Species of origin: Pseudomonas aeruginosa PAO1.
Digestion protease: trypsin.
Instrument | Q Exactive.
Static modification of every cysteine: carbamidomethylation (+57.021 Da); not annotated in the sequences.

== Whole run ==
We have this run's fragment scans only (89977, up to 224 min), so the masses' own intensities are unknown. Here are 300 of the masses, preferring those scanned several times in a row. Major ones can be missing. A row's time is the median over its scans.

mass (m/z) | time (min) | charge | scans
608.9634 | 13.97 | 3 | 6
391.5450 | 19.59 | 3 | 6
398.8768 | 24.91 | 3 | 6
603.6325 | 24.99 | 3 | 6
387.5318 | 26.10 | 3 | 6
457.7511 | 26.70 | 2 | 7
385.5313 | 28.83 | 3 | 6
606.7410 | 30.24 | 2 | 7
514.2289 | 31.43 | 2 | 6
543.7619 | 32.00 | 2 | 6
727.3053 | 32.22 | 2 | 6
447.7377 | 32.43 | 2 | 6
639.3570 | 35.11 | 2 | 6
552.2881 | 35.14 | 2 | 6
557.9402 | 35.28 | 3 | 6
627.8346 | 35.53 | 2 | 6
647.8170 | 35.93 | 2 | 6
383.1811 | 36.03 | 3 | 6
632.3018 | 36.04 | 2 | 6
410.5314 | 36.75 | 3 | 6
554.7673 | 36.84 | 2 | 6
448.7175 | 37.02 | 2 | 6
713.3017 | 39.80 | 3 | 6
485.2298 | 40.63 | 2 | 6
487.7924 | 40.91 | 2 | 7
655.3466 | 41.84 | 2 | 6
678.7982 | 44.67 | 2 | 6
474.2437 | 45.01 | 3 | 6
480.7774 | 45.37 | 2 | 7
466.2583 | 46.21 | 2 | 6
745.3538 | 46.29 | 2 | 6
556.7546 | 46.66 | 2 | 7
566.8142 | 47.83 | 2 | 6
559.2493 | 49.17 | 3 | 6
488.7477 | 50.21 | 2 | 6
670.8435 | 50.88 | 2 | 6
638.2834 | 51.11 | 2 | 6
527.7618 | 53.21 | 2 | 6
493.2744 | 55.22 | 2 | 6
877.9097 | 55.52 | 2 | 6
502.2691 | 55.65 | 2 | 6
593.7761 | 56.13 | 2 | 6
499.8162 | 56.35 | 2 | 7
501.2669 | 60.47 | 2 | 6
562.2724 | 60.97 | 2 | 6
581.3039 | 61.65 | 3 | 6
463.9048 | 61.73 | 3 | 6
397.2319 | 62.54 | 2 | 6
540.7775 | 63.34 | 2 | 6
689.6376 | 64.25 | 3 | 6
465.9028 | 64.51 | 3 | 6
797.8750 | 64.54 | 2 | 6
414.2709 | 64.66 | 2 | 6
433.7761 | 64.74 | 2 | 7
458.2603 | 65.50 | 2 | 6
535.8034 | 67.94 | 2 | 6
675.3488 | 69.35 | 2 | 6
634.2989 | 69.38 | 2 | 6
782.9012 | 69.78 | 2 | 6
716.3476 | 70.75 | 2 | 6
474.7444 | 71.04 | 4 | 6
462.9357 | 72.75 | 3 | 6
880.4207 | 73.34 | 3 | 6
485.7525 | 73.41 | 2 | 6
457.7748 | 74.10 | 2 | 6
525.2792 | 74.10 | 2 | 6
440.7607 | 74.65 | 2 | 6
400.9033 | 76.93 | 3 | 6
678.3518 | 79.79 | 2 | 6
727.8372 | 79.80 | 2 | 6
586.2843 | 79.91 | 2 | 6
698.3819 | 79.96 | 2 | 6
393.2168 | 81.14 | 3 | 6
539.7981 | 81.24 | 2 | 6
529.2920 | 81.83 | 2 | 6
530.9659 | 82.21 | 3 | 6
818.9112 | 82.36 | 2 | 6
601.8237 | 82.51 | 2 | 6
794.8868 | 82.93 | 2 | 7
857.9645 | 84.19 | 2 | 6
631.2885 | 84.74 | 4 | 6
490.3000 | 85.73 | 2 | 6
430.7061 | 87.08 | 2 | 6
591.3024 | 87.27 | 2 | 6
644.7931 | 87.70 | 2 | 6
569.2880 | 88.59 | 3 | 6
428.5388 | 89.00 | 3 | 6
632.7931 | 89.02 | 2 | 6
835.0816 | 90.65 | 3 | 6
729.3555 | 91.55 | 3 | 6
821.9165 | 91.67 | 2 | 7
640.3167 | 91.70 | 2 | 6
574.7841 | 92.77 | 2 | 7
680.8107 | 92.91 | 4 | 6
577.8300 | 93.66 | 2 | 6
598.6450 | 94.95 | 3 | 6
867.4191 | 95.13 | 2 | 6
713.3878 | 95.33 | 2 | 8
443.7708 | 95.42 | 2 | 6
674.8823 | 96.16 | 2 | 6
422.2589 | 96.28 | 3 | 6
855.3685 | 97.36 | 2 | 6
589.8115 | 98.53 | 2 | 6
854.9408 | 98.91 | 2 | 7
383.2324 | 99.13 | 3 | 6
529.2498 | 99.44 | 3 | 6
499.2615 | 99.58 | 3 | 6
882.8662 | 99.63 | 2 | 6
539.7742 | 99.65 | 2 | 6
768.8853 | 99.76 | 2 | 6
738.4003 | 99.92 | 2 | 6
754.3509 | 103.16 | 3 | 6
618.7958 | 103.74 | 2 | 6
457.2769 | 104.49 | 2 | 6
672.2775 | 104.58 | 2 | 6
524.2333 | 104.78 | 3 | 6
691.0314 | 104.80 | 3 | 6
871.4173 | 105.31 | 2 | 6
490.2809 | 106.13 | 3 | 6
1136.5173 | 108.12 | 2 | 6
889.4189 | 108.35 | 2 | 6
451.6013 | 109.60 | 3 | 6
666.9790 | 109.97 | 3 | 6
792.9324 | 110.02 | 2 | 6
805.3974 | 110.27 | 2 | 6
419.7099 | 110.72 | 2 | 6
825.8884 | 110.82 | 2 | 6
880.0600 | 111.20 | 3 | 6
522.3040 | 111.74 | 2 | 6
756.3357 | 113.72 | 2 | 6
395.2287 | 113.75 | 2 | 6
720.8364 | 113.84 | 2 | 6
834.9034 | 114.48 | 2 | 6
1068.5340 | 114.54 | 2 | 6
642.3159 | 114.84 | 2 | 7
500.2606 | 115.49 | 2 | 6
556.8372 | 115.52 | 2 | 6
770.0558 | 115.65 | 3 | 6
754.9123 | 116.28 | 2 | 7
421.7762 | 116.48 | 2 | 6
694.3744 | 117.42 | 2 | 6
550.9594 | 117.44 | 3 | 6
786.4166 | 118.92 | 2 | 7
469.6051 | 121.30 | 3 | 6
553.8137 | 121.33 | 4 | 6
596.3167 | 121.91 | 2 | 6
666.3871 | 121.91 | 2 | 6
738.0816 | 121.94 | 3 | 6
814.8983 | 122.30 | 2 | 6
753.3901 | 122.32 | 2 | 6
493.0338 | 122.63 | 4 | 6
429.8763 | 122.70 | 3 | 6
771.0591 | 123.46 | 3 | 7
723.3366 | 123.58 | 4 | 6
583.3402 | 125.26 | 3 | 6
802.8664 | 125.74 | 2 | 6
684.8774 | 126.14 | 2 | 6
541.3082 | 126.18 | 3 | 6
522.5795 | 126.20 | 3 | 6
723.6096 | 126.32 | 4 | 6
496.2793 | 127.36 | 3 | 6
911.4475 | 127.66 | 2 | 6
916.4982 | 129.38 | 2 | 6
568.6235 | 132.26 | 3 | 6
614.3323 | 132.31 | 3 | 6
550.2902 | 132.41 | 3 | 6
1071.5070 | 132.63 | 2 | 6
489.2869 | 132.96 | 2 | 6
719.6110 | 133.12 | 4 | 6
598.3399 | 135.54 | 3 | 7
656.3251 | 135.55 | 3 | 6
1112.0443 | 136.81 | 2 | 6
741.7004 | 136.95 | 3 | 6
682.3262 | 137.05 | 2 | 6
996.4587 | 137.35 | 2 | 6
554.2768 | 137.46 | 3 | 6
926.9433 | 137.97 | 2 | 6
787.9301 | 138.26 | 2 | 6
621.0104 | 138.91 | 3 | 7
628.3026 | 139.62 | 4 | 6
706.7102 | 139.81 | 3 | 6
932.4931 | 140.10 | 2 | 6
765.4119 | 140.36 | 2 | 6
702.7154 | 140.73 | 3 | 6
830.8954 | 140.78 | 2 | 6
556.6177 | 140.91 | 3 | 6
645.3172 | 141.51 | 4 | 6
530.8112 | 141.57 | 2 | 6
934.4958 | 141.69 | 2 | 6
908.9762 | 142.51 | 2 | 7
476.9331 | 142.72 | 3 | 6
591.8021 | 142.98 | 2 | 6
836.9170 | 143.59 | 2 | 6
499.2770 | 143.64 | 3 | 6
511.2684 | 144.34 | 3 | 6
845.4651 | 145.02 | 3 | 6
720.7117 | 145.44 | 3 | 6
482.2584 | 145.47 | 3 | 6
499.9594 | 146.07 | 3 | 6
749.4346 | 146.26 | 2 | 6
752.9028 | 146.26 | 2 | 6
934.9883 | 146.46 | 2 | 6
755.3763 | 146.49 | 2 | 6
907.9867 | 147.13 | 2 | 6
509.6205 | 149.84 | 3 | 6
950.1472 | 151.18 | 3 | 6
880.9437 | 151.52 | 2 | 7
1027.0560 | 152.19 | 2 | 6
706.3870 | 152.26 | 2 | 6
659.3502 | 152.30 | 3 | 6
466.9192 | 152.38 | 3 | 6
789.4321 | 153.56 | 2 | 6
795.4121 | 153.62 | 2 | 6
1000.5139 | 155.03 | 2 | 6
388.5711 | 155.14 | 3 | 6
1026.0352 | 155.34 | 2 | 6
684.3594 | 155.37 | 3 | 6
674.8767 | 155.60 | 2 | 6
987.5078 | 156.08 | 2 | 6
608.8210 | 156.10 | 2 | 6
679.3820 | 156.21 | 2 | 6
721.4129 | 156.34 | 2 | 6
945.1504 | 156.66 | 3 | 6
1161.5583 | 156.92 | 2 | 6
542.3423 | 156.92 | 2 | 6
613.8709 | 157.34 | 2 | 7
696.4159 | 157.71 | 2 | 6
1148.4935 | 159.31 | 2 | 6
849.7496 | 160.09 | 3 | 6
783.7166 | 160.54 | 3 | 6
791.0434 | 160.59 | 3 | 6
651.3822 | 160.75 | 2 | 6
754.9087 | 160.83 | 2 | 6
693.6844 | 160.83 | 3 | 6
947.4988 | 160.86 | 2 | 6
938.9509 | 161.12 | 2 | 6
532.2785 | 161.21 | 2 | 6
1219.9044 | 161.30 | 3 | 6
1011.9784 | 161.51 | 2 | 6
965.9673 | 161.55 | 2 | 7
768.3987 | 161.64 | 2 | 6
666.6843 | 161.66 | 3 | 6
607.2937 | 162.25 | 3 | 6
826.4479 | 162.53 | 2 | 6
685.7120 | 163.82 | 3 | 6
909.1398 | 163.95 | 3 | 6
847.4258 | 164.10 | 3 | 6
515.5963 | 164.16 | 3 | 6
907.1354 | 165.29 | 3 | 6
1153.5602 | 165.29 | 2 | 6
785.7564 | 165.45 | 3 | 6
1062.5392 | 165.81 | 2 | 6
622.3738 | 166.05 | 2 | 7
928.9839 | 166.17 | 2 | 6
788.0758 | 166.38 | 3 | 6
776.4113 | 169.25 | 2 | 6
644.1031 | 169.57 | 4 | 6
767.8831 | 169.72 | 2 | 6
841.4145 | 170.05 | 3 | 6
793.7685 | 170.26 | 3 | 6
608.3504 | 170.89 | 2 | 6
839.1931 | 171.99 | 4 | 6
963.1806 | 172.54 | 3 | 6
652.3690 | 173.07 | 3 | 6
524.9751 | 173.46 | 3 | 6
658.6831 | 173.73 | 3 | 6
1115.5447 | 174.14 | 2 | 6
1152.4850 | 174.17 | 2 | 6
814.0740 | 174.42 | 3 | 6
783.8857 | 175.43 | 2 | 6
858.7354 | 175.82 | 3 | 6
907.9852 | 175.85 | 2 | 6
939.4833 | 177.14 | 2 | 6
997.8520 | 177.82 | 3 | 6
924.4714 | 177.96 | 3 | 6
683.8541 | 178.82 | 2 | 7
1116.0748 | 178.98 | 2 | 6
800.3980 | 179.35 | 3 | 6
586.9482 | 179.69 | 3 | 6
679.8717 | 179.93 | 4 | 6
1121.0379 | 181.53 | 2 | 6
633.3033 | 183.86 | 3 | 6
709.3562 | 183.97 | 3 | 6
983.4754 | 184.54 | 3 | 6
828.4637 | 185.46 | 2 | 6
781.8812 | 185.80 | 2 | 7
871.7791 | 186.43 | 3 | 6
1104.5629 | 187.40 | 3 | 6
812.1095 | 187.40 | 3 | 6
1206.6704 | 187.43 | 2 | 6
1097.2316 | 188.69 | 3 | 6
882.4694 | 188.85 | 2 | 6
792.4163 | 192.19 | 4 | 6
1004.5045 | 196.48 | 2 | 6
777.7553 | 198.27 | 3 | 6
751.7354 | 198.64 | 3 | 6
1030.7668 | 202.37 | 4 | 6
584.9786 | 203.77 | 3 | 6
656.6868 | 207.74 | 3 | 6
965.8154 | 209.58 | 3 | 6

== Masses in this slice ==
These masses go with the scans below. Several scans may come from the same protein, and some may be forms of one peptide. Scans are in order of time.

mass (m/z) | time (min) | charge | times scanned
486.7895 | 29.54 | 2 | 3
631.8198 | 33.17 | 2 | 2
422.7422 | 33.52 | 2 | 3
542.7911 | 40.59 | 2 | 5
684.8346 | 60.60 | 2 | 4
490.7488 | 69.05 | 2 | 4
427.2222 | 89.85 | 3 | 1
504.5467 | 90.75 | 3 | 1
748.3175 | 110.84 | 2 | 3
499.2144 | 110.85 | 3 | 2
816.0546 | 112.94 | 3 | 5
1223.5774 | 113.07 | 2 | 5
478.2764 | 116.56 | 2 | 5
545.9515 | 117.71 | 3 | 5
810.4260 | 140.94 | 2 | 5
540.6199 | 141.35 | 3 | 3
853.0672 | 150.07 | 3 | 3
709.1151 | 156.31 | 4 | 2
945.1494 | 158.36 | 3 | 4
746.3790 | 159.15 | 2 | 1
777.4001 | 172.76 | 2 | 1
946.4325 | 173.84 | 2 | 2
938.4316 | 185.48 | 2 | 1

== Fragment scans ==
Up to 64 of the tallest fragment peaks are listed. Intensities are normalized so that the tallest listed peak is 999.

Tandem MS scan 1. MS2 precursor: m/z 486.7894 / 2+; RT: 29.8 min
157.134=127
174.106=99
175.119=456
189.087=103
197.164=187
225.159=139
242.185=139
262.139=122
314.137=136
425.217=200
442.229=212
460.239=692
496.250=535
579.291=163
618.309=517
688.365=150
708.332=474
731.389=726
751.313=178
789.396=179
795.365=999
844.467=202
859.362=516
Annotated peaks: 262.139 is y(2) +DK; 460.239 is y(4) +PT; 618.309 is y(6) +AS; 731.389 is y(7) +I; 844.467 is y(8) +L; 242.185 is b(2) +KL; 442.229 is y(4)-H2O; 225.159 is b(2)-NH3
Possible sequences:
#1 KLIASPTDK: 0.99
Source protein: L-glutamate/L-aspartate-binding protein (PA1342, Q9I402)

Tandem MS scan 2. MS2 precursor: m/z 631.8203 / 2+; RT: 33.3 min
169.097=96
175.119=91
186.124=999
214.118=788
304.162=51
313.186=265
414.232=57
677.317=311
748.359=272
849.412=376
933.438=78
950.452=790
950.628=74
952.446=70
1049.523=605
Annotated peaks: 175.119 is y(1) +R; 304.162 is y(2) +E; 677.317 is y(6); 748.359 is y(7) +A; 849.412 is y(8) +T; 950.452 is y(9) +T; 1049.523 is y(10) +V; 214.118 is b(2) +NV; 313.186 is b(3) +V; 414.232 is b(4) +T; 933.438 is y(9)-NH3; 186.124 is a(2)
Possible sequences:
#1 NVVTTAGTTNER: 0.99
Source protein: a variant or close relative of L-glutamate/L-aspartate-binding protein (PA1342, Q9I402)

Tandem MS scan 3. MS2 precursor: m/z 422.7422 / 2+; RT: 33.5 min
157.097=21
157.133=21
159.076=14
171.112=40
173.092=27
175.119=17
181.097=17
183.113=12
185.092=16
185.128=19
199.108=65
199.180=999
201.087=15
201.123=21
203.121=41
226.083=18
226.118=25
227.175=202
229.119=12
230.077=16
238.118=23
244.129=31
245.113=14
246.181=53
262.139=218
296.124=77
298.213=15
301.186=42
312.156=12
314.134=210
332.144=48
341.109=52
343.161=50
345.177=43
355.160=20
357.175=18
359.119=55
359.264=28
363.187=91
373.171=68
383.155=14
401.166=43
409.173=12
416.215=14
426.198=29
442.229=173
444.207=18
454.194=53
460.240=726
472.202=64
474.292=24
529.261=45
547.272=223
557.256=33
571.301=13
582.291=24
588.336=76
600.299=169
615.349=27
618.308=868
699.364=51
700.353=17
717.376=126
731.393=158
Against scan 1, the neutral mass is about 128.09 Da lighter. Shared peaks include scan 1's y(2), y(4), y(6) and y(7).
Annotated peaks: 262.139 is y(2) +DK; 363.187 is y(3) +T; 460.240 is y(4) +P; 547.272 is y(5) +S; 618.308 is y(6) +A; 731.393 is y(7) +I; 227.175 is b(2) +LI; 298.213 is b(3) +A; 244.129 is y(2)-H2O; 245.113 is y(2)-NH3; 345.177 is y(3)-H2O; 442.229 is y(4)-H2O; 529.261 is y(5)-H2O; 600.299 is y(6)-H2O; 199.180 is a(2); 157.097 is int. SP-CO; 157.133 is int. IA-CO; 159.076 is int. AS; 171.112 is int. PT-CO; 181.097 is int. PT-H2O; 185.092 is int. SP; 185.128 is int. IA; 199.108 is int. PT; 296.124 is int. PTD-H2O; 314.134 is int. PTD; 357.175 is int. ASPT; 401.166 is int. SPTD
Possible sequences:
#1 LIASPTDK: 0.99
Source protein: L-glutamate/L-aspartate-binding protein (PA1342, Q9I402)

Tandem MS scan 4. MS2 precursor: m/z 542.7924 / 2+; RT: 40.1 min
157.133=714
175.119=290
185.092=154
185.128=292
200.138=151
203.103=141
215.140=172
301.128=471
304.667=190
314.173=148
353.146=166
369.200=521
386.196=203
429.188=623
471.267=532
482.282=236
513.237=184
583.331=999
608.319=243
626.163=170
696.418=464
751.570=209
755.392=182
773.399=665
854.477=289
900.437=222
Annotated peaks: 175.119 is y(1) +R; 369.200 is y(3) +GH; 482.282 is y(4) +L; 583.331 is y(5) +T; 696.418 is y(6) +I; 854.477 is y(8) +GT; 773.399 is b(8); 755.392 is b(8)-H2O; 203.103 is a(2); 215.140 is int. TI
Possible sequences:
#1 ETGTITLGHR: 0.99
Source protein: L-glutamate/L-aspartate-binding protein (PA1342, Q9I402)

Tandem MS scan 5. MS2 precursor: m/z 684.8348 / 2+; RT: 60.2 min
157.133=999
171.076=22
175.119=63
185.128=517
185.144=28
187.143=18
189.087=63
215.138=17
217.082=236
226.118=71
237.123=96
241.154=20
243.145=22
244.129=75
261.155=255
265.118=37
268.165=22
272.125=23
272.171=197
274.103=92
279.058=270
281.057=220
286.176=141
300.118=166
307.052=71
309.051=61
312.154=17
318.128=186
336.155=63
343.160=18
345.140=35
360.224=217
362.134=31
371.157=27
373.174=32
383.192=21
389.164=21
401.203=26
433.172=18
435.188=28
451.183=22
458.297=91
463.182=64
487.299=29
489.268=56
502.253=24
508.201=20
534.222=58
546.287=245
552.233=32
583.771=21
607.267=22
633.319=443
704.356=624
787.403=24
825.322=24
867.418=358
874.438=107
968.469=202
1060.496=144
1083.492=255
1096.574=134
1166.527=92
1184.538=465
Annotated peaks: 261.155 is y(2) +NK; 360.224 is y(3) +V; 489.268 is y(4) +E; 546.287 is y(5) +G; 633.319 is y(6) +S; 704.356 is y(7) +A; 867.418 is y(8) +Y; 968.469 is y(9) +T; 1083.492 is y(10) +D; 1184.538 is y(11) +T; 185.128 is b(2) +AI; 286.176 is b(3) +T; 401.203 is b(4) +D; 502.253 is b(5) +T; 243.145 is y(2)-H2O; 244.129 is y(2)-NH3; 1166.527 is y(11)-H2O; 583.771 is y(11)-H2O 2+; 268.165 is b(3)-H2O; 383.192 is b(4)-H2O; 157.133 is a(2); 187.143 is int. IT-CO; 189.087 is int. TD-CO; 215.138 is int. IT; 217.082 is int. TD; 237.123 is int. TY-CO; 265.118 is int. TY; 274.103 is int. SGE; 300.118 is int. TDT-H2O; 318.128 is int. TDT; 336.155 is int. TYA; 343.160 is int. EVN; 345.140 is int. ASGE; 373.174 is int. SGEV; 451.183 is int. DTYA
Possible sequences:
#1 AITDTYASGEVNK: 0.99
Source protein: L-glutamate/L-aspartate-binding protein (PA1342, Q9I402)

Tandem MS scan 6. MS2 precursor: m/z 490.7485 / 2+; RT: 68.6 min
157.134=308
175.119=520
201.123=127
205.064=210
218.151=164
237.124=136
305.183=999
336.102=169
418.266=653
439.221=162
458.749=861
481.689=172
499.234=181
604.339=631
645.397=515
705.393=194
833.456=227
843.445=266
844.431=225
Annotated peaks: 218.151 is y(2) +AK; 305.183 is y(3) +S; 418.266 is y(4) +I; 645.397 is y(6) +NI; 833.456 is y(8) +GM; 205.064 is b(2) +M[+15.9949]G; 336.102 is b(3) +M; 201.123 is y(2)-NH3; 499.234 is b(5)-CH4SO; 458.749 is precursor-CH4SO 2+
Possible sequences:
#1 M[+15.9949]GMNIISAK: 0.99
Source protein: L-glutamate/L-aspartate-binding protein (PA1342, Q9I402)

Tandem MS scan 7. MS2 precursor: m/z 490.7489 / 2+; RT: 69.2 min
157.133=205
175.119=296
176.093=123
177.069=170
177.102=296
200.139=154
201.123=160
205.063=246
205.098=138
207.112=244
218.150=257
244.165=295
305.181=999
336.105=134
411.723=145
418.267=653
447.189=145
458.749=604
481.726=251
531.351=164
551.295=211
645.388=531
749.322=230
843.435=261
Same precursor as scan 6. The peaks in common include scan 6's b(2), b(3), y(2), y(3), y(4) and y(6).
Annotated peaks: 218.150 is y(2) +AK; 305.181 is y(3) +S; 418.267 is y(4) +I; 531.351 is y(5) +I; 645.388 is y(6) +N; 205.063 is b(2) +M[+15.9949]G; 336.105 is b(3) +M; 200.139 is y(2)-H2O; 201.123 is y(2)-NH3; 177.069 is a(2); 458.749 is precursor-CH4SO 2+
Possible sequences:
#1 M[+15.9949]GMNIISAK: 0.90
#2 MGM[+15.9949]NIISAK: 0.10
Source protein: L-glutamate/L-aspartate-binding protein (PA1342, Q9I402)

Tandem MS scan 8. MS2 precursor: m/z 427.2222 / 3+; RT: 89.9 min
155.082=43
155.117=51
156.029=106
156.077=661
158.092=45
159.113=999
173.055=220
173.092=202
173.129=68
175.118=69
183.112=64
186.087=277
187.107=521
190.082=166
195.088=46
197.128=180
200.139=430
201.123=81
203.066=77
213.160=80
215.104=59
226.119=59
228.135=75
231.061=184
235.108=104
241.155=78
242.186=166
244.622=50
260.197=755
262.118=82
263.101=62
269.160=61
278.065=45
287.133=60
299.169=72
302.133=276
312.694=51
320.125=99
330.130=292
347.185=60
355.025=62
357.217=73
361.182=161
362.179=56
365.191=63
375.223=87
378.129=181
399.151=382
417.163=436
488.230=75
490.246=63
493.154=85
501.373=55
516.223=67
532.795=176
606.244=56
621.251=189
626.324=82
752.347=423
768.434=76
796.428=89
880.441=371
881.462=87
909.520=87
Annotated peaks: 260.197 is y(2) +LK; 375.223 is y(3) +D; 490.246 is y(4) +D; 752.347 is y(6) +DF; 880.441 is y(7) +K; 173.092 is b(2) +TA; 287.133 is b(3) +N; 242.186 is y(2)-H2O; 357.217 is y(3)-H2O; 155.082 is b(2)-H2O; 299.169 is int. ANI; 378.129 is int. DFD; 493.154 is int. DFDD
Possible sequences:
#1 TANIKDFDDLK: 0.99
Source protein: L-glutamate/L-aspartate-binding protein (PA1342, Q9I402)

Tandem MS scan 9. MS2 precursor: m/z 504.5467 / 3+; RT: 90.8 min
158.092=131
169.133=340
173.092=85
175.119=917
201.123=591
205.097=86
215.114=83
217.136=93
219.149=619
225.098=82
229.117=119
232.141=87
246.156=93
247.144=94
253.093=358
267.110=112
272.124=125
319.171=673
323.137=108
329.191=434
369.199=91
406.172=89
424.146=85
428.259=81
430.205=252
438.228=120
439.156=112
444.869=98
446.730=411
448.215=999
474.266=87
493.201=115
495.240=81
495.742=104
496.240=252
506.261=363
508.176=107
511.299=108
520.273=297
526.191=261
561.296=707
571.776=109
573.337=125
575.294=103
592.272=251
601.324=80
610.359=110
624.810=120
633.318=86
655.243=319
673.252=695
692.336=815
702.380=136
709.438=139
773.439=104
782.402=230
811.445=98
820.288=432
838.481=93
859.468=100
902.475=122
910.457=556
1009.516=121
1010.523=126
Annotated peaks: 175.119 is y(1) +R; 232.141 is y(2) +G; 319.171 is y(3) +S; 448.215 is y(4) +E; 561.296 is y(5) +L; 692.336 is y(6) +M; 253.093 is b(2) +DH; 439.156 is b(4) +GE; 526.191 is b(5) +S; 673.252 is b(6) +F; 820.288 is b(7) +M[+15.9949]; 158.092 is y(1)-NH3; 215.114 is y(2)-NH3; 430.205 is y(4)-H2O; 508.176 is b(5)-H2O; 655.243 is b(6)-H2O; 225.098 is a(2)
Possible sequences:
#1 DHGESFM[+15.9949]MLESGR: 0.99
Source protein: L-glutamate/L-aspartate-binding protein (PA1342, Q9I402)

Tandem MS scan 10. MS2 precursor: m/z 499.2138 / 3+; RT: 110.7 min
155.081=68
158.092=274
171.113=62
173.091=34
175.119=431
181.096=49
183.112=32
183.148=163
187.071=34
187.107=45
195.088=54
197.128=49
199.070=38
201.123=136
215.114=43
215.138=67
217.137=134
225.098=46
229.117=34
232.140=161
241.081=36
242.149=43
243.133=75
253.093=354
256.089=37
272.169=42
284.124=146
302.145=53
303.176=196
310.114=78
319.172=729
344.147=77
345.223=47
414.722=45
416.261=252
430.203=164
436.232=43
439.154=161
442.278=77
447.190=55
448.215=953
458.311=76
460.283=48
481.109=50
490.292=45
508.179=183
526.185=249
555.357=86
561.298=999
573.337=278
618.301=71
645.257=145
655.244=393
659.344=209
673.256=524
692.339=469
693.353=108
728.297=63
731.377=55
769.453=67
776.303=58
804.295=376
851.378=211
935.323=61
Relative to scan 9, the neutral mass is about 16.00 Da lighter. Recurring here: that scan's b(5), b(6), y(1), y(2), y(3), y(4), y(5) and y(6). Shifted by that mass: scan 9's b(7) to 804.295.
Annotated peaks: 175.119 is y(1) +R; 232.140 is y(2) +G; 319.172 is y(3) +S; 448.215 is y(4) +E; 561.298 is y(5) +L; 692.339 is y(6) +M; 253.093 is b(2) +DH; 310.114 is b(3) +G; 439.154 is b(4) +E; 526.185 is b(5) +S; 673.256 is b(6) +F; 804.295 is b(7) +M; 158.092 is y(1)-NH3; 215.114 is y(2)-NH3; 302.145 is y(3)-NH3; 430.203 is y(4)-H2O; 508.179 is b(5)-H2O; 655.244 is b(6)-H2O; 225.098 is a(2); 645.257 is a(6); 776.303 is a(7); 187.071 is int. GE; 195.088 is int. HG; 215.138 is int. LE-CO; 243.133 is int. LE
Possible sequences:
#1 DHGESFMMLESGR: 0.99
Source protein: L-glutamate/L-aspartate-binding protein (PA1342, Q9I402)

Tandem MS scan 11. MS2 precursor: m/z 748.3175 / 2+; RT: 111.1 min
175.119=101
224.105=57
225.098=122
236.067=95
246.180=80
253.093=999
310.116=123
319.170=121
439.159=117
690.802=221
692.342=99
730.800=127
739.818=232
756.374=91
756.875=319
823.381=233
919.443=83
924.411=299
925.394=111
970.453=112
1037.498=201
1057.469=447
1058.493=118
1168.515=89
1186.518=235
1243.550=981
Same neutral mass as scan 10, in a different charge state and at about the same time. Recurring here: scan 10's b(2), b(3), b(4), y(1), y(3) and y(6).
Annotated peaks: 175.119 is y(1) +R; 319.170 is y(3) +SG; 692.342 is y(6) +MLE; 823.381 is y(7) +M; 970.453 is y(8) +F; 1057.469 is y(9) +S; 1186.518 is y(10) +E; 1243.550 is y(11) +G; 690.802 is y(12) 2+ +H; 253.093 is b(2) +DH; 310.116 is b(3) +G; 439.159 is b(4) +E; 1168.515 is y(10)-H2O; 225.098 is a(2); 739.818 is precursor-NH3 2+
Possible sequences:
#1 DHGESFMMLESGR: 0.99
Source protein: L-glutamate/L-aspartate-binding protein (PA1342, Q9I402)

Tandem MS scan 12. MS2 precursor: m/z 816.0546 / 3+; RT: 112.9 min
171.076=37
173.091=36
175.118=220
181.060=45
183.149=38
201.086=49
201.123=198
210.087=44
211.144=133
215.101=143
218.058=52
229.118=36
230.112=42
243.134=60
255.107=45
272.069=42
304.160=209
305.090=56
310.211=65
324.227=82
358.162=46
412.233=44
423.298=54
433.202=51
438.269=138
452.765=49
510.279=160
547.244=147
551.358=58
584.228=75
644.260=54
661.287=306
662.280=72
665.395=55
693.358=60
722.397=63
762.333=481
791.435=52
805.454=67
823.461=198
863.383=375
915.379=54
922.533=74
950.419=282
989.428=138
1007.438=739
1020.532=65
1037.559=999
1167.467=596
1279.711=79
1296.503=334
Annotated peaks: 175.118 is y(1) +R; 304.160 is y(2) +E; 433.202 is y(3) +E; 547.244 is y(4) +N; 661.287 is y(5) +N; 762.333 is y(6) +T; 863.383 is y(7) +T; 950.419 is y(8) +S; 1007.438 is y(9) +G; 1167.467 is y(10) +C; 584.228 is y(10) 2+; 1296.503 is y(11) +E; 211.144 is b(2) +IP; 324.227 is b(3) +L; 423.298 is b(4) +V; 551.358 is b(5) +Q; 665.395 is b(6) +N; 823.461 is b(8) +GT; 922.533 is b(9) +V; 1037.559 is b(10) +D; 644.260 is y(5)-NH3; 989.428 is y(9)-H2O; 805.454 is b(8)-H2O; 1020.532 is b(10)-NH3; 183.149 is a(2); 201.123 is int. TV; 215.101 is int. VD; 218.058 is int. CG; 229.118 is int. DI; 243.134 is int. IE; 305.090 is int. CGS; 310.211 is int. PLV; 358.162 is int. DIE; 438.269 is int. PLVQ
Possible sequences:
#1 IPLVQNGTVDIECGSTTNNEER: 0.99
Source protein: L-glutamate/L-aspartate-binding protein (PA1342, Q9I402)

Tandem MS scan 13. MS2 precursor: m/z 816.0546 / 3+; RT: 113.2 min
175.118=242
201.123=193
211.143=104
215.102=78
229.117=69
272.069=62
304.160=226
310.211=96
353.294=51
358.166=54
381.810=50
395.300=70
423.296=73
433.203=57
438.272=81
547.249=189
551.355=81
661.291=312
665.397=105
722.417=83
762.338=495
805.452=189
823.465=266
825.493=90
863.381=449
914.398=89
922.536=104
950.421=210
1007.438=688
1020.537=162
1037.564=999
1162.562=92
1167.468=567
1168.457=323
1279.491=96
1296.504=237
Same precursor as scan 12 and at about the same time. Shared peaks include scan 12's y(4), y(5), y(6), y(7), y(8), y(9), y(10) and y(11).
Annotated peaks: 175.118 is y(1) +R; 304.160 is y(2) +E; 433.203 is y(3) +E; 547.249 is y(4) +N; 661.291 is y(5) +N; 762.338 is y(6) +T; 863.381 is y(7) +T; 950.421 is y(8) +S; 1007.438 is y(9) +G; 1167.468 is y(10) +C; 1296.504 is y(11) +E; 211.143 is b(2) +IP; 423.296 is b(4) +LV; 551.355 is b(5) +Q; 665.397 is b(6) +N; 722.417 is b(7) +G; 823.465 is b(8) +T; 922.536 is b(9) +V; 1037.564 is b(10) +D; 1279.491 is y(11)-NH3; 805.452 is b(8)-H2O; 1020.537 is b(10)-NH3; 395.300 is a(4); 201.123 is int. TV; 215.102 is int. VD; 229.117 is int. DI; 310.211 is int. PLV; 438.272 is int. PLVQ
Possible sequences:
#1 IPLVQNGTVDIECGSTTNNEER: 0.99
Source protein: L-glutamate/L-aspartate-binding protein (PA1342, Q9I402)

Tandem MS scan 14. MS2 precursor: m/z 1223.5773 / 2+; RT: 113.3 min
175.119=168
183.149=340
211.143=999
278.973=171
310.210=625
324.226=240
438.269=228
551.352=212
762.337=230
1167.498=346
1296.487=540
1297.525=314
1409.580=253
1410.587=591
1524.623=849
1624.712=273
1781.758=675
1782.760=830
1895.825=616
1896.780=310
Same neutral mass as scan 12, in a different charge state and at about the same time. Shared peaks include that scan's b(2), b(3), b(5), y(1), y(6) and y(11).
Annotated peaks: 175.119 is y(1) +R; 762.337 is y(6); 1296.487 is y(11); 1409.580 is y(12) +I; 1524.623 is y(13) +D; 1781.758 is y(16) +GTV; 1895.825 is y(17) +N; 211.143 is b(2) +IP; 324.226 is b(3) +L; 551.352 is b(5) +VQ; 183.149 is a(2); 310.210 is int. PLV; 438.269 is int. PLVQ; 1782.760 is y(16) 13C
Possible sequences:
#1 IPLVQNGTVDIECGSTTNNEER: 0.90
Source protein: L-glutamate/L-aspartate-binding protein (PA1342, Q9I402)

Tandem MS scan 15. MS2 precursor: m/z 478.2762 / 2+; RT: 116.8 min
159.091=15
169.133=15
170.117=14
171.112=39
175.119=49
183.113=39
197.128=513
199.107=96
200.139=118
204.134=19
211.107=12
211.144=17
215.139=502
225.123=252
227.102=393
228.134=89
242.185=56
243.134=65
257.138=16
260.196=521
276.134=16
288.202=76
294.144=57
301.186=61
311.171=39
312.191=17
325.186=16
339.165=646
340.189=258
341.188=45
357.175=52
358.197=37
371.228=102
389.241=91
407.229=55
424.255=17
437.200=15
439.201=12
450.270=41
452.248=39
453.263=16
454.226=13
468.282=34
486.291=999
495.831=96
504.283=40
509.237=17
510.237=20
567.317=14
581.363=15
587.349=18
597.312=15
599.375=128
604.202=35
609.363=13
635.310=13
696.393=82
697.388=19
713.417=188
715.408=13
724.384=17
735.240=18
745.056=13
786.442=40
Annotated peaks: 260.196 is y(2) +LK; 389.241 is y(3) +E; 486.291 is y(4) +P; 599.375 is y(5) +L; 713.417 is y(6) +N; 243.134 is b(2) +EL; 357.175 is b(3) +N; 567.317 is b(5) +LP; 242.185 is y(2)-H2O; 371.228 is y(3)-H2O; 468.282 is y(4)-H2O; 581.363 is y(5)-H2O; 696.393 is y(6)-NH3; 225.123 is b(2)-H2O; 339.165 is b(3)-H2O; 452.248 is b(4)-H2O; 215.139 is a(2); 199.107 is int. PE-CO; 200.139 is int. LN-CO; 211.144 is int. LP; 227.102 is int. PE; 228.134 is int. LN; 325.186 is int. NLP; 340.189 is int. LPE; 454.226 is int. NLPE
Possible sequences:
#1 ELNLPELK: 0.99
Source protein: L-glutamate/L-aspartate-binding protein (PA1342, Q9I402)

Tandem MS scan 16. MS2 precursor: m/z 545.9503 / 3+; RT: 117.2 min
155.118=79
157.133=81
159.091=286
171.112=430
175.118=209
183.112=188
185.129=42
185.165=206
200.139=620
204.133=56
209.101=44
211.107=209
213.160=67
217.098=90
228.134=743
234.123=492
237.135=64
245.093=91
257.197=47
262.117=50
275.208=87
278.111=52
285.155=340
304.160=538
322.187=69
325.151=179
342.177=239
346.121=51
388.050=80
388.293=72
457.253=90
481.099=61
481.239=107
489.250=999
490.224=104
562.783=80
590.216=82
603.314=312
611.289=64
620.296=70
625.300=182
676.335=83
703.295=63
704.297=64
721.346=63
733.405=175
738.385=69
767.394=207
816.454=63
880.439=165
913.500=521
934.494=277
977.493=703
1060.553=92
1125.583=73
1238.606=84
Annotated peaks: 275.208 is y(2) +KK; 388.293 is y(3) +L; 733.405 is y(6) +SEE; 880.439 is y(7) +M[+15.9949]; 977.493 is y(8) +P; 489.250 is y(8) 2+; 562.783 is y(9) 2+ +F; 1238.606 is y(10) +N; 171.112 is b(2) +GL; 285.155 is b(3) +N; 257.197 is y(2)-H2O; 913.500 is y(8)-CH4SO; 457.253 is y(8)-CH4SO 2+; 611.289 is y(10)-NH3 2+; 738.385 is b(7)-H2O; 342.177 is int. NLN; 346.121 is int. SEE; 703.295 is int. PM[+15.9949]SEEL
Possible sequences:
#1 GLNLNFPM[+15.9949]SEELKK: 0.99
Source protein: L-glutamate/L-aspartate-binding protein (PA1342, Q9I402)

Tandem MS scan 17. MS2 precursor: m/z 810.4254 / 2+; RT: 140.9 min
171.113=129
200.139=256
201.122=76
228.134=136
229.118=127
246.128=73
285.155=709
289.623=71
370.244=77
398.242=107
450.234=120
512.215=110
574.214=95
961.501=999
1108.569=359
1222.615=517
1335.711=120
Relative to scan 16, this peptide measures about 15.99 Da lighter. Shared peaks include scan 16's b(2) and b(3). Moved by the same mass: that scan's y(8) to 961.501, y(10) to 1222.615.
Annotated peaks: 961.501 is y(8); 1108.569 is y(9) +F; 1222.615 is y(10) +N; 1335.711 is y(11) +L; 171.113 is b(2) +GL; 285.155 is b(3) +N; 398.242 is b(4) +L; 370.244 is a(4); 200.139 is int. LN-CO; 228.134 is int. LN; 574.214 is int. PMSEE
Possible sequences:
#1 GLNLNFPMSEELKK: 0.90
Source protein: L-glutamate/L-aspartate-binding protein (PA1342, Q9I402)

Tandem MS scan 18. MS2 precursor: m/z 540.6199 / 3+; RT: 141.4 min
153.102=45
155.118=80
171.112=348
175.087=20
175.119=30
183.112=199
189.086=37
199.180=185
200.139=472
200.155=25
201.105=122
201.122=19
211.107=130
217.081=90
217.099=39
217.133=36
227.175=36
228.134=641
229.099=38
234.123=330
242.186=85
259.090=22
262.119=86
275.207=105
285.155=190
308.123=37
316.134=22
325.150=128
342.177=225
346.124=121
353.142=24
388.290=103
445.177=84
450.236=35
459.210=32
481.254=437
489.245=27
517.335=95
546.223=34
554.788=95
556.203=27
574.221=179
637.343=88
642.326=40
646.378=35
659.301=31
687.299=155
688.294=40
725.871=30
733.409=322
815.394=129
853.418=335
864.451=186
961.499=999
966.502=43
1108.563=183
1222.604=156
The same neutral mass as scan 17, in a different charge state and at about the same time. Recurring here: that scan's b(2), b(3), y(8), y(9) and y(10).
Annotated peaks: 275.207 is y(2) +KK; 388.290 is y(3) +L; 517.335 is y(4) +E; 646.378 is y(5) +E; 733.409 is y(6) +S; 864.451 is y(7) +M; 961.499 is y(8) +P; 481.254 is y(8) 2+; 1108.563 is y(9) +F; 554.788 is y(9) 2+; 1222.604 is y(10) +N; 171.112 is b(2) +GL; 285.155 is b(3) +N; 153.102 is b(2)-H2O; 642.326 is b(6)-NH3; 189.086 is int. SE-CO; 200.139 is int. LN-CO; 201.105 is int. PM-CO; 217.081 is int. SE; 228.134 is int. LN; 229.099 is int. PM; 234.123 is int. NF-CO; 242.186 is int. LK; 259.090 is int. EE; 262.119 is int. NF; 316.134 is int. PMS; 342.177 is int. NLN; 346.124 is int. SEE; 445.177 is int. PMSE; 459.210 is int. SEEL; 489.245 is int. NLNF; 687.299 is int. PMSEEL
Possible sequences:
#1 GLNLNFPMSEELKK: 0.99
Source protein: L-glutamate/L-aspartate-binding protein (PA1342, Q9I402)

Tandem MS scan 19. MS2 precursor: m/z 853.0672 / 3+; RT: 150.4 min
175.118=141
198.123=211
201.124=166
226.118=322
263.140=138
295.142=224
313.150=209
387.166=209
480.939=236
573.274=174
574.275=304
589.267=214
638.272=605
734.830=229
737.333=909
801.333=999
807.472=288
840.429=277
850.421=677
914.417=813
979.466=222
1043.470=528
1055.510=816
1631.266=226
Annotated peaks: 175.118 is y(1) +R; 638.272 is y(5); 801.333 is y(6) +Y; 914.417 is y(7) +I; 1043.470 is y(8) +E; 840.429 is b(7); 1055.510 is b(10) +GGT; 574.275 is y(5)-CH4SO; 737.333 is y(6)-CH4SO; 850.421 is y(7)-CH4SO; 979.466 is y(8)-CH4SO; 198.123 is int. PQ-CO; 226.118 is int. PQ; 295.142 is int. PQS-H2O; 313.150 is int. PQS
Possible sequences:
#1 KPDDWVVGGTPQSFEIYGCM[+15.9949]VR: 0.90
Source protein: L-glutamate/L-aspartate-binding protein (PA1342, Q9I402)

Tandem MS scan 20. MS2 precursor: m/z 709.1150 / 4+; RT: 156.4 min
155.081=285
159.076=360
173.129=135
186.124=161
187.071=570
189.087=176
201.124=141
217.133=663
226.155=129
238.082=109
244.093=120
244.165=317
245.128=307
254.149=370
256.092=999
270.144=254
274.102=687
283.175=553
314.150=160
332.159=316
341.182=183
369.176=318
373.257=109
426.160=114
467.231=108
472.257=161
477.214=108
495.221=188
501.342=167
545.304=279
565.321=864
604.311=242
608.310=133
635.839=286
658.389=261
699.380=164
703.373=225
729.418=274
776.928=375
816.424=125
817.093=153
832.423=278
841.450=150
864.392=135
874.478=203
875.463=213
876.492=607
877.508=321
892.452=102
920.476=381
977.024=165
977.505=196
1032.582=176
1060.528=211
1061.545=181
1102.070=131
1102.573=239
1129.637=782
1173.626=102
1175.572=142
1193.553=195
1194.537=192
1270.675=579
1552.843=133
Annotated peaks: 501.342 is y(4); 1060.528 is y(9); 1173.626 is y(10) +I; 1270.675 is y(11) +P; 635.839 is y(11) 2+; 1552.843 is y(14) +PGK; 776.928 is y(14) 2+; 841.450 is y(15) 2+ +E; 920.476 is y(17) 2+ +GT; 977.024 is y(18) 2+ +L; 1102.070 is y(20) 2+ +SY; 816.424 is y(22) 3+ +PF; 187.071 is b(2) +DA; 274.102 is b(3) +S; 256.092 is b(3)-H2O; 369.176 is b(4)-H2O; 159.076 is a(2); 283.175 is int. PGK; 314.150 is int. PFS-H2O; 332.159 is int. PFS; 495.221 is int. PFSY; 608.310 is int. PFSYL; 1102.573 is y(20) 2+ 13C
Possible sequences:
#1 DASIPFSYLGTEPGKPIGYSHDLQLK: 0.90
Source protein: L-glutamate/L-aspartate-binding protein (PA1342, Q9I402)

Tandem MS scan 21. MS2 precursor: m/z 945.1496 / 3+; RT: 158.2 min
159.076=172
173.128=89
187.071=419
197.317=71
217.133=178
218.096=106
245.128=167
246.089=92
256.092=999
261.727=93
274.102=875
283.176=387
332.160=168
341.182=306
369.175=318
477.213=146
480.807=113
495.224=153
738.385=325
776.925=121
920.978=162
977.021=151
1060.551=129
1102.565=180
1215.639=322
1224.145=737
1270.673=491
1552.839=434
Same neutral mass as scan 20, at another charge, but 2 min later. Recurring here: scan 20's b(2), b(3), y(9), y(11), y(14), y(14) 2+ and y(18) 2+.
Annotated peaks: 1060.551 is y(9); 1270.673 is y(11) +PI; 1552.839 is y(14) +PGK; 776.925 is y(14) 2+; 977.021 is y(18) 2+; 1224.145 is y(22) 2+; 187.071 is b(2) +DA; 274.102 is b(3) +S; 256.092 is b(3)-H2O; 369.175 is b(4)-H2O; 159.076 is a(2); 217.133 is int. PF-CO; 245.128 is int. PF; 283.176 is int. PGK; 332.160 is int. PFS; 495.224 is int. PFSY
Possible sequences:
#1 DASIPFSYLGTEPGKPIGYSHDLQLK: 0.90
Source protein: L-glutamate/L-aspartate-binding protein (PA1342, Q9I402)

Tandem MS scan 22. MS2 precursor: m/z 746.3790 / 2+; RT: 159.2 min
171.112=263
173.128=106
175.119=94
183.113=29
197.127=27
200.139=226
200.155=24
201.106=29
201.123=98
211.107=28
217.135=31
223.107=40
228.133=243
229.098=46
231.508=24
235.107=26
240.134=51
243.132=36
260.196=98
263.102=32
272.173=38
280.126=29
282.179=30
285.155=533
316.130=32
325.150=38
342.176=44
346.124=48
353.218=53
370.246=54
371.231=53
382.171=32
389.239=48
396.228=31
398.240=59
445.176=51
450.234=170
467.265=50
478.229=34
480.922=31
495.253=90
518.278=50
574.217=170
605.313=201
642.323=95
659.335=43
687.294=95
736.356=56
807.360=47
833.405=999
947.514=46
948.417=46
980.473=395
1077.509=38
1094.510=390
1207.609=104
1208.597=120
Compared with scan 17, the neutral mass is about 128.09 Da lighter. Shared peaks include that scan's b(2), b(3) and b(4). Shifted by that mass: that scan's y(8) to 833.405 (y(7) here), y(9) to 980.473 (y(8) here), y(10) to 1094.510 (y(9) here), y(11) to 1207.609 (y(10) here).
Annotated peaks: 260.196 is y(2) +LK; 389.239 is y(3) +E; 518.278 is y(4) +E; 605.313 is y(5) +S; 736.356 is y(6) +M; 833.405 is y(7) +P; 980.473 is y(8) +F; 1094.510 is y(9) +N; 1207.609 is y(10) +L; 171.112 is b(2) +GL; 285.155 is b(3) +N; 398.240 is b(4) +L; 371.231 is y(3)-H2O; 495.253 is b(5)-NH3; 642.323 is b(6)-NH3; 370.246 is a(4); 200.139 is int. LN-CO; 201.106 is int. PM-CO; 228.133 is int. LN; 229.098 is int. PM; 243.132 is int. EL; 316.130 is int. PMS; 342.176 is int. NLN; 346.124 is int. SEE; 445.176 is int. PMSE; 574.217 is int. PMSEE
Possible sequences:
#1 GLNLNFPMSEELK: 0.99
Source protein: L-glutamate/L-aspartate-binding protein (PA1342, Q9I402)

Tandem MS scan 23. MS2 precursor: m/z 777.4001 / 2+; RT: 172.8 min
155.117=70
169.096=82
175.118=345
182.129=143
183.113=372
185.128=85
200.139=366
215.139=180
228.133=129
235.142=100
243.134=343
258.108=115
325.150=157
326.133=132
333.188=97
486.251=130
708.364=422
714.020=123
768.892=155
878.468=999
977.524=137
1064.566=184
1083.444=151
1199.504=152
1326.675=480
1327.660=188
Annotated peaks: 175.118 is y(1) +R; 333.188 is y(3) +GT; 708.364 is y(6) +FEV; 878.468 is y(8) +GI; 977.524 is y(9) +V; 1064.566 is y(10) +S; 1326.675 is y(12) +DF; 228.133 is b(2) +QV; 325.150 is b(3)-H2O; 326.133 is b(3)-NH3; 200.139 is a(2); 768.892 is precursor-NH3 2+
Possible sequences:
#1 QVDFSVGIFEVGTR: 0.99
Source protein: L-glutamate/L-aspartate-binding protein (PA1342, Q9I402)

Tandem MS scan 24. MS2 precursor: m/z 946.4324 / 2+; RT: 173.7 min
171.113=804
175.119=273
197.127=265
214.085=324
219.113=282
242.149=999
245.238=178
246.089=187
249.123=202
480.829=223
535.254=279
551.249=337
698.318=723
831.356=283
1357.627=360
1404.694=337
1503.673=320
Annotated peaks: 535.254 is y(5); 698.318 is y(6) +Y; 171.113 is b(2) +AV; 242.149 is b(3) +A; 1357.627 is b(12); 219.113 is int. AF
Possible sequences:
#1 AVAFMM[+15.9949]DDALLYGEMAK: 0.70
#2 AVAFM[+15.9949]MDDALLYGEMAK: 0.20
Source protein: L-glutamate/L-aspartate-binding protein (PA1342, Q9I402)

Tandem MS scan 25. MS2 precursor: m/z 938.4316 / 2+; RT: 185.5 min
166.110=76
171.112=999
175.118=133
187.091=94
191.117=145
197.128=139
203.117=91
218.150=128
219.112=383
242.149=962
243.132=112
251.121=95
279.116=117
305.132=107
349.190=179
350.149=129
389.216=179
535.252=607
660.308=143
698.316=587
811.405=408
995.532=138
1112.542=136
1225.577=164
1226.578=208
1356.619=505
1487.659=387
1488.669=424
Annotated peaks: 218.150 is y(2) +AK; 349.190 is y(3) +M; 535.252 is y(5) +GE; 698.316 is y(6) +Y; 811.405 is y(7) +L; 995.532 is y(9) +AL; 1225.577 is y(11) +DD; 1356.619 is y(12) +M; 1487.659 is y(13) +M; 171.112 is b(2) +AV; 242.149 is b(3) +A; 389.216 is b(4) +F; 191.117 is int. AF-CO; 219.112 is int. AF; 251.121 is int. FM-CO; 279.116 is int. FM; 1226.578 is y(11) 13C; 1488.669 is y(13) 13C
Possible sequences:
#1 AVAFMMDDALLYGEMAK: 0.90
Source protein: L-glutamate/L-aspartate-binding protein (PA1342, Q9I402)

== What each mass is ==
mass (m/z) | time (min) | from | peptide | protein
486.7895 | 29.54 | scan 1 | KLIASPTDK | PA1342
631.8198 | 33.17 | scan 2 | NVVTTAGTTNER | a variant or close relative of PA1342
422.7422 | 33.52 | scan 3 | LIASPTDK | PA1342
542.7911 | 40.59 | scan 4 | ETGTITLGHR | PA1342
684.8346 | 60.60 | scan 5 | AITDTYASGEVNK | PA1342
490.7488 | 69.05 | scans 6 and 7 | M[+15.9949]GMNIISAK | PA1342
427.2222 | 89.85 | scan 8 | TANIKDFDDLK | PA1342
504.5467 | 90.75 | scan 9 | DHGESFM[+15.9949]MLESGR | PA1342
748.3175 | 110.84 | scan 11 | DHGESFMMLESGR | PA1342
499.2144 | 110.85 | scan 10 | DHGESFMMLESGR | PA1342
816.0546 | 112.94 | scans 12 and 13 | IPLVQNGTVDIECGSTTNNEER | PA1342
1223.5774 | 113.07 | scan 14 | IPLVQNGTVDIECGSTTNNEER | PA1342
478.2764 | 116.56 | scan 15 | ELNLPELK | PA1342
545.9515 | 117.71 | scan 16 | GLNLNFPM[+15.9949]SEELKK | PA1342
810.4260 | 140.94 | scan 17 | GLNLNFPMSEELKK | PA1342
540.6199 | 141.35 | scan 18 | GLNLNFPMSEELKK | PA1342
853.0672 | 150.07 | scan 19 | KPDDWVVGGTPQSFEIYGCM[+15.9949]VR | PA1342
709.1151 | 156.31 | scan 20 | DASIPFSYLGTEPGKPIGYSHDLQLK | PA1342
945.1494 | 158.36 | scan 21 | DASIPFSYLGTEPGKPIGYSHDLQLK | PA1342
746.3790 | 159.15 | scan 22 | GLNLNFPMSEELK | PA1342
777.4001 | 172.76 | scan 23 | QVDFSVGIFEVGTR | PA1342
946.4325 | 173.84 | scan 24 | AVAFMM[+15.9949]DDALLYGEMAK (site uncertain) | PA1342
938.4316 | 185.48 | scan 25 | AVAFMMDDALLYGEMAK | PA1342

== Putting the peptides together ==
- Scans 1, 2, 3, 4, 5, 6, 7, 8, 9, 10, 11, 12, 13, 14, 15, 16, 17, 18, 19, 20, 21, 22, 23, 24 and 25: 16 peptides of L-glutamate/L-aspartate-binding protein (PA1342, Q9I402) or of its close relatives.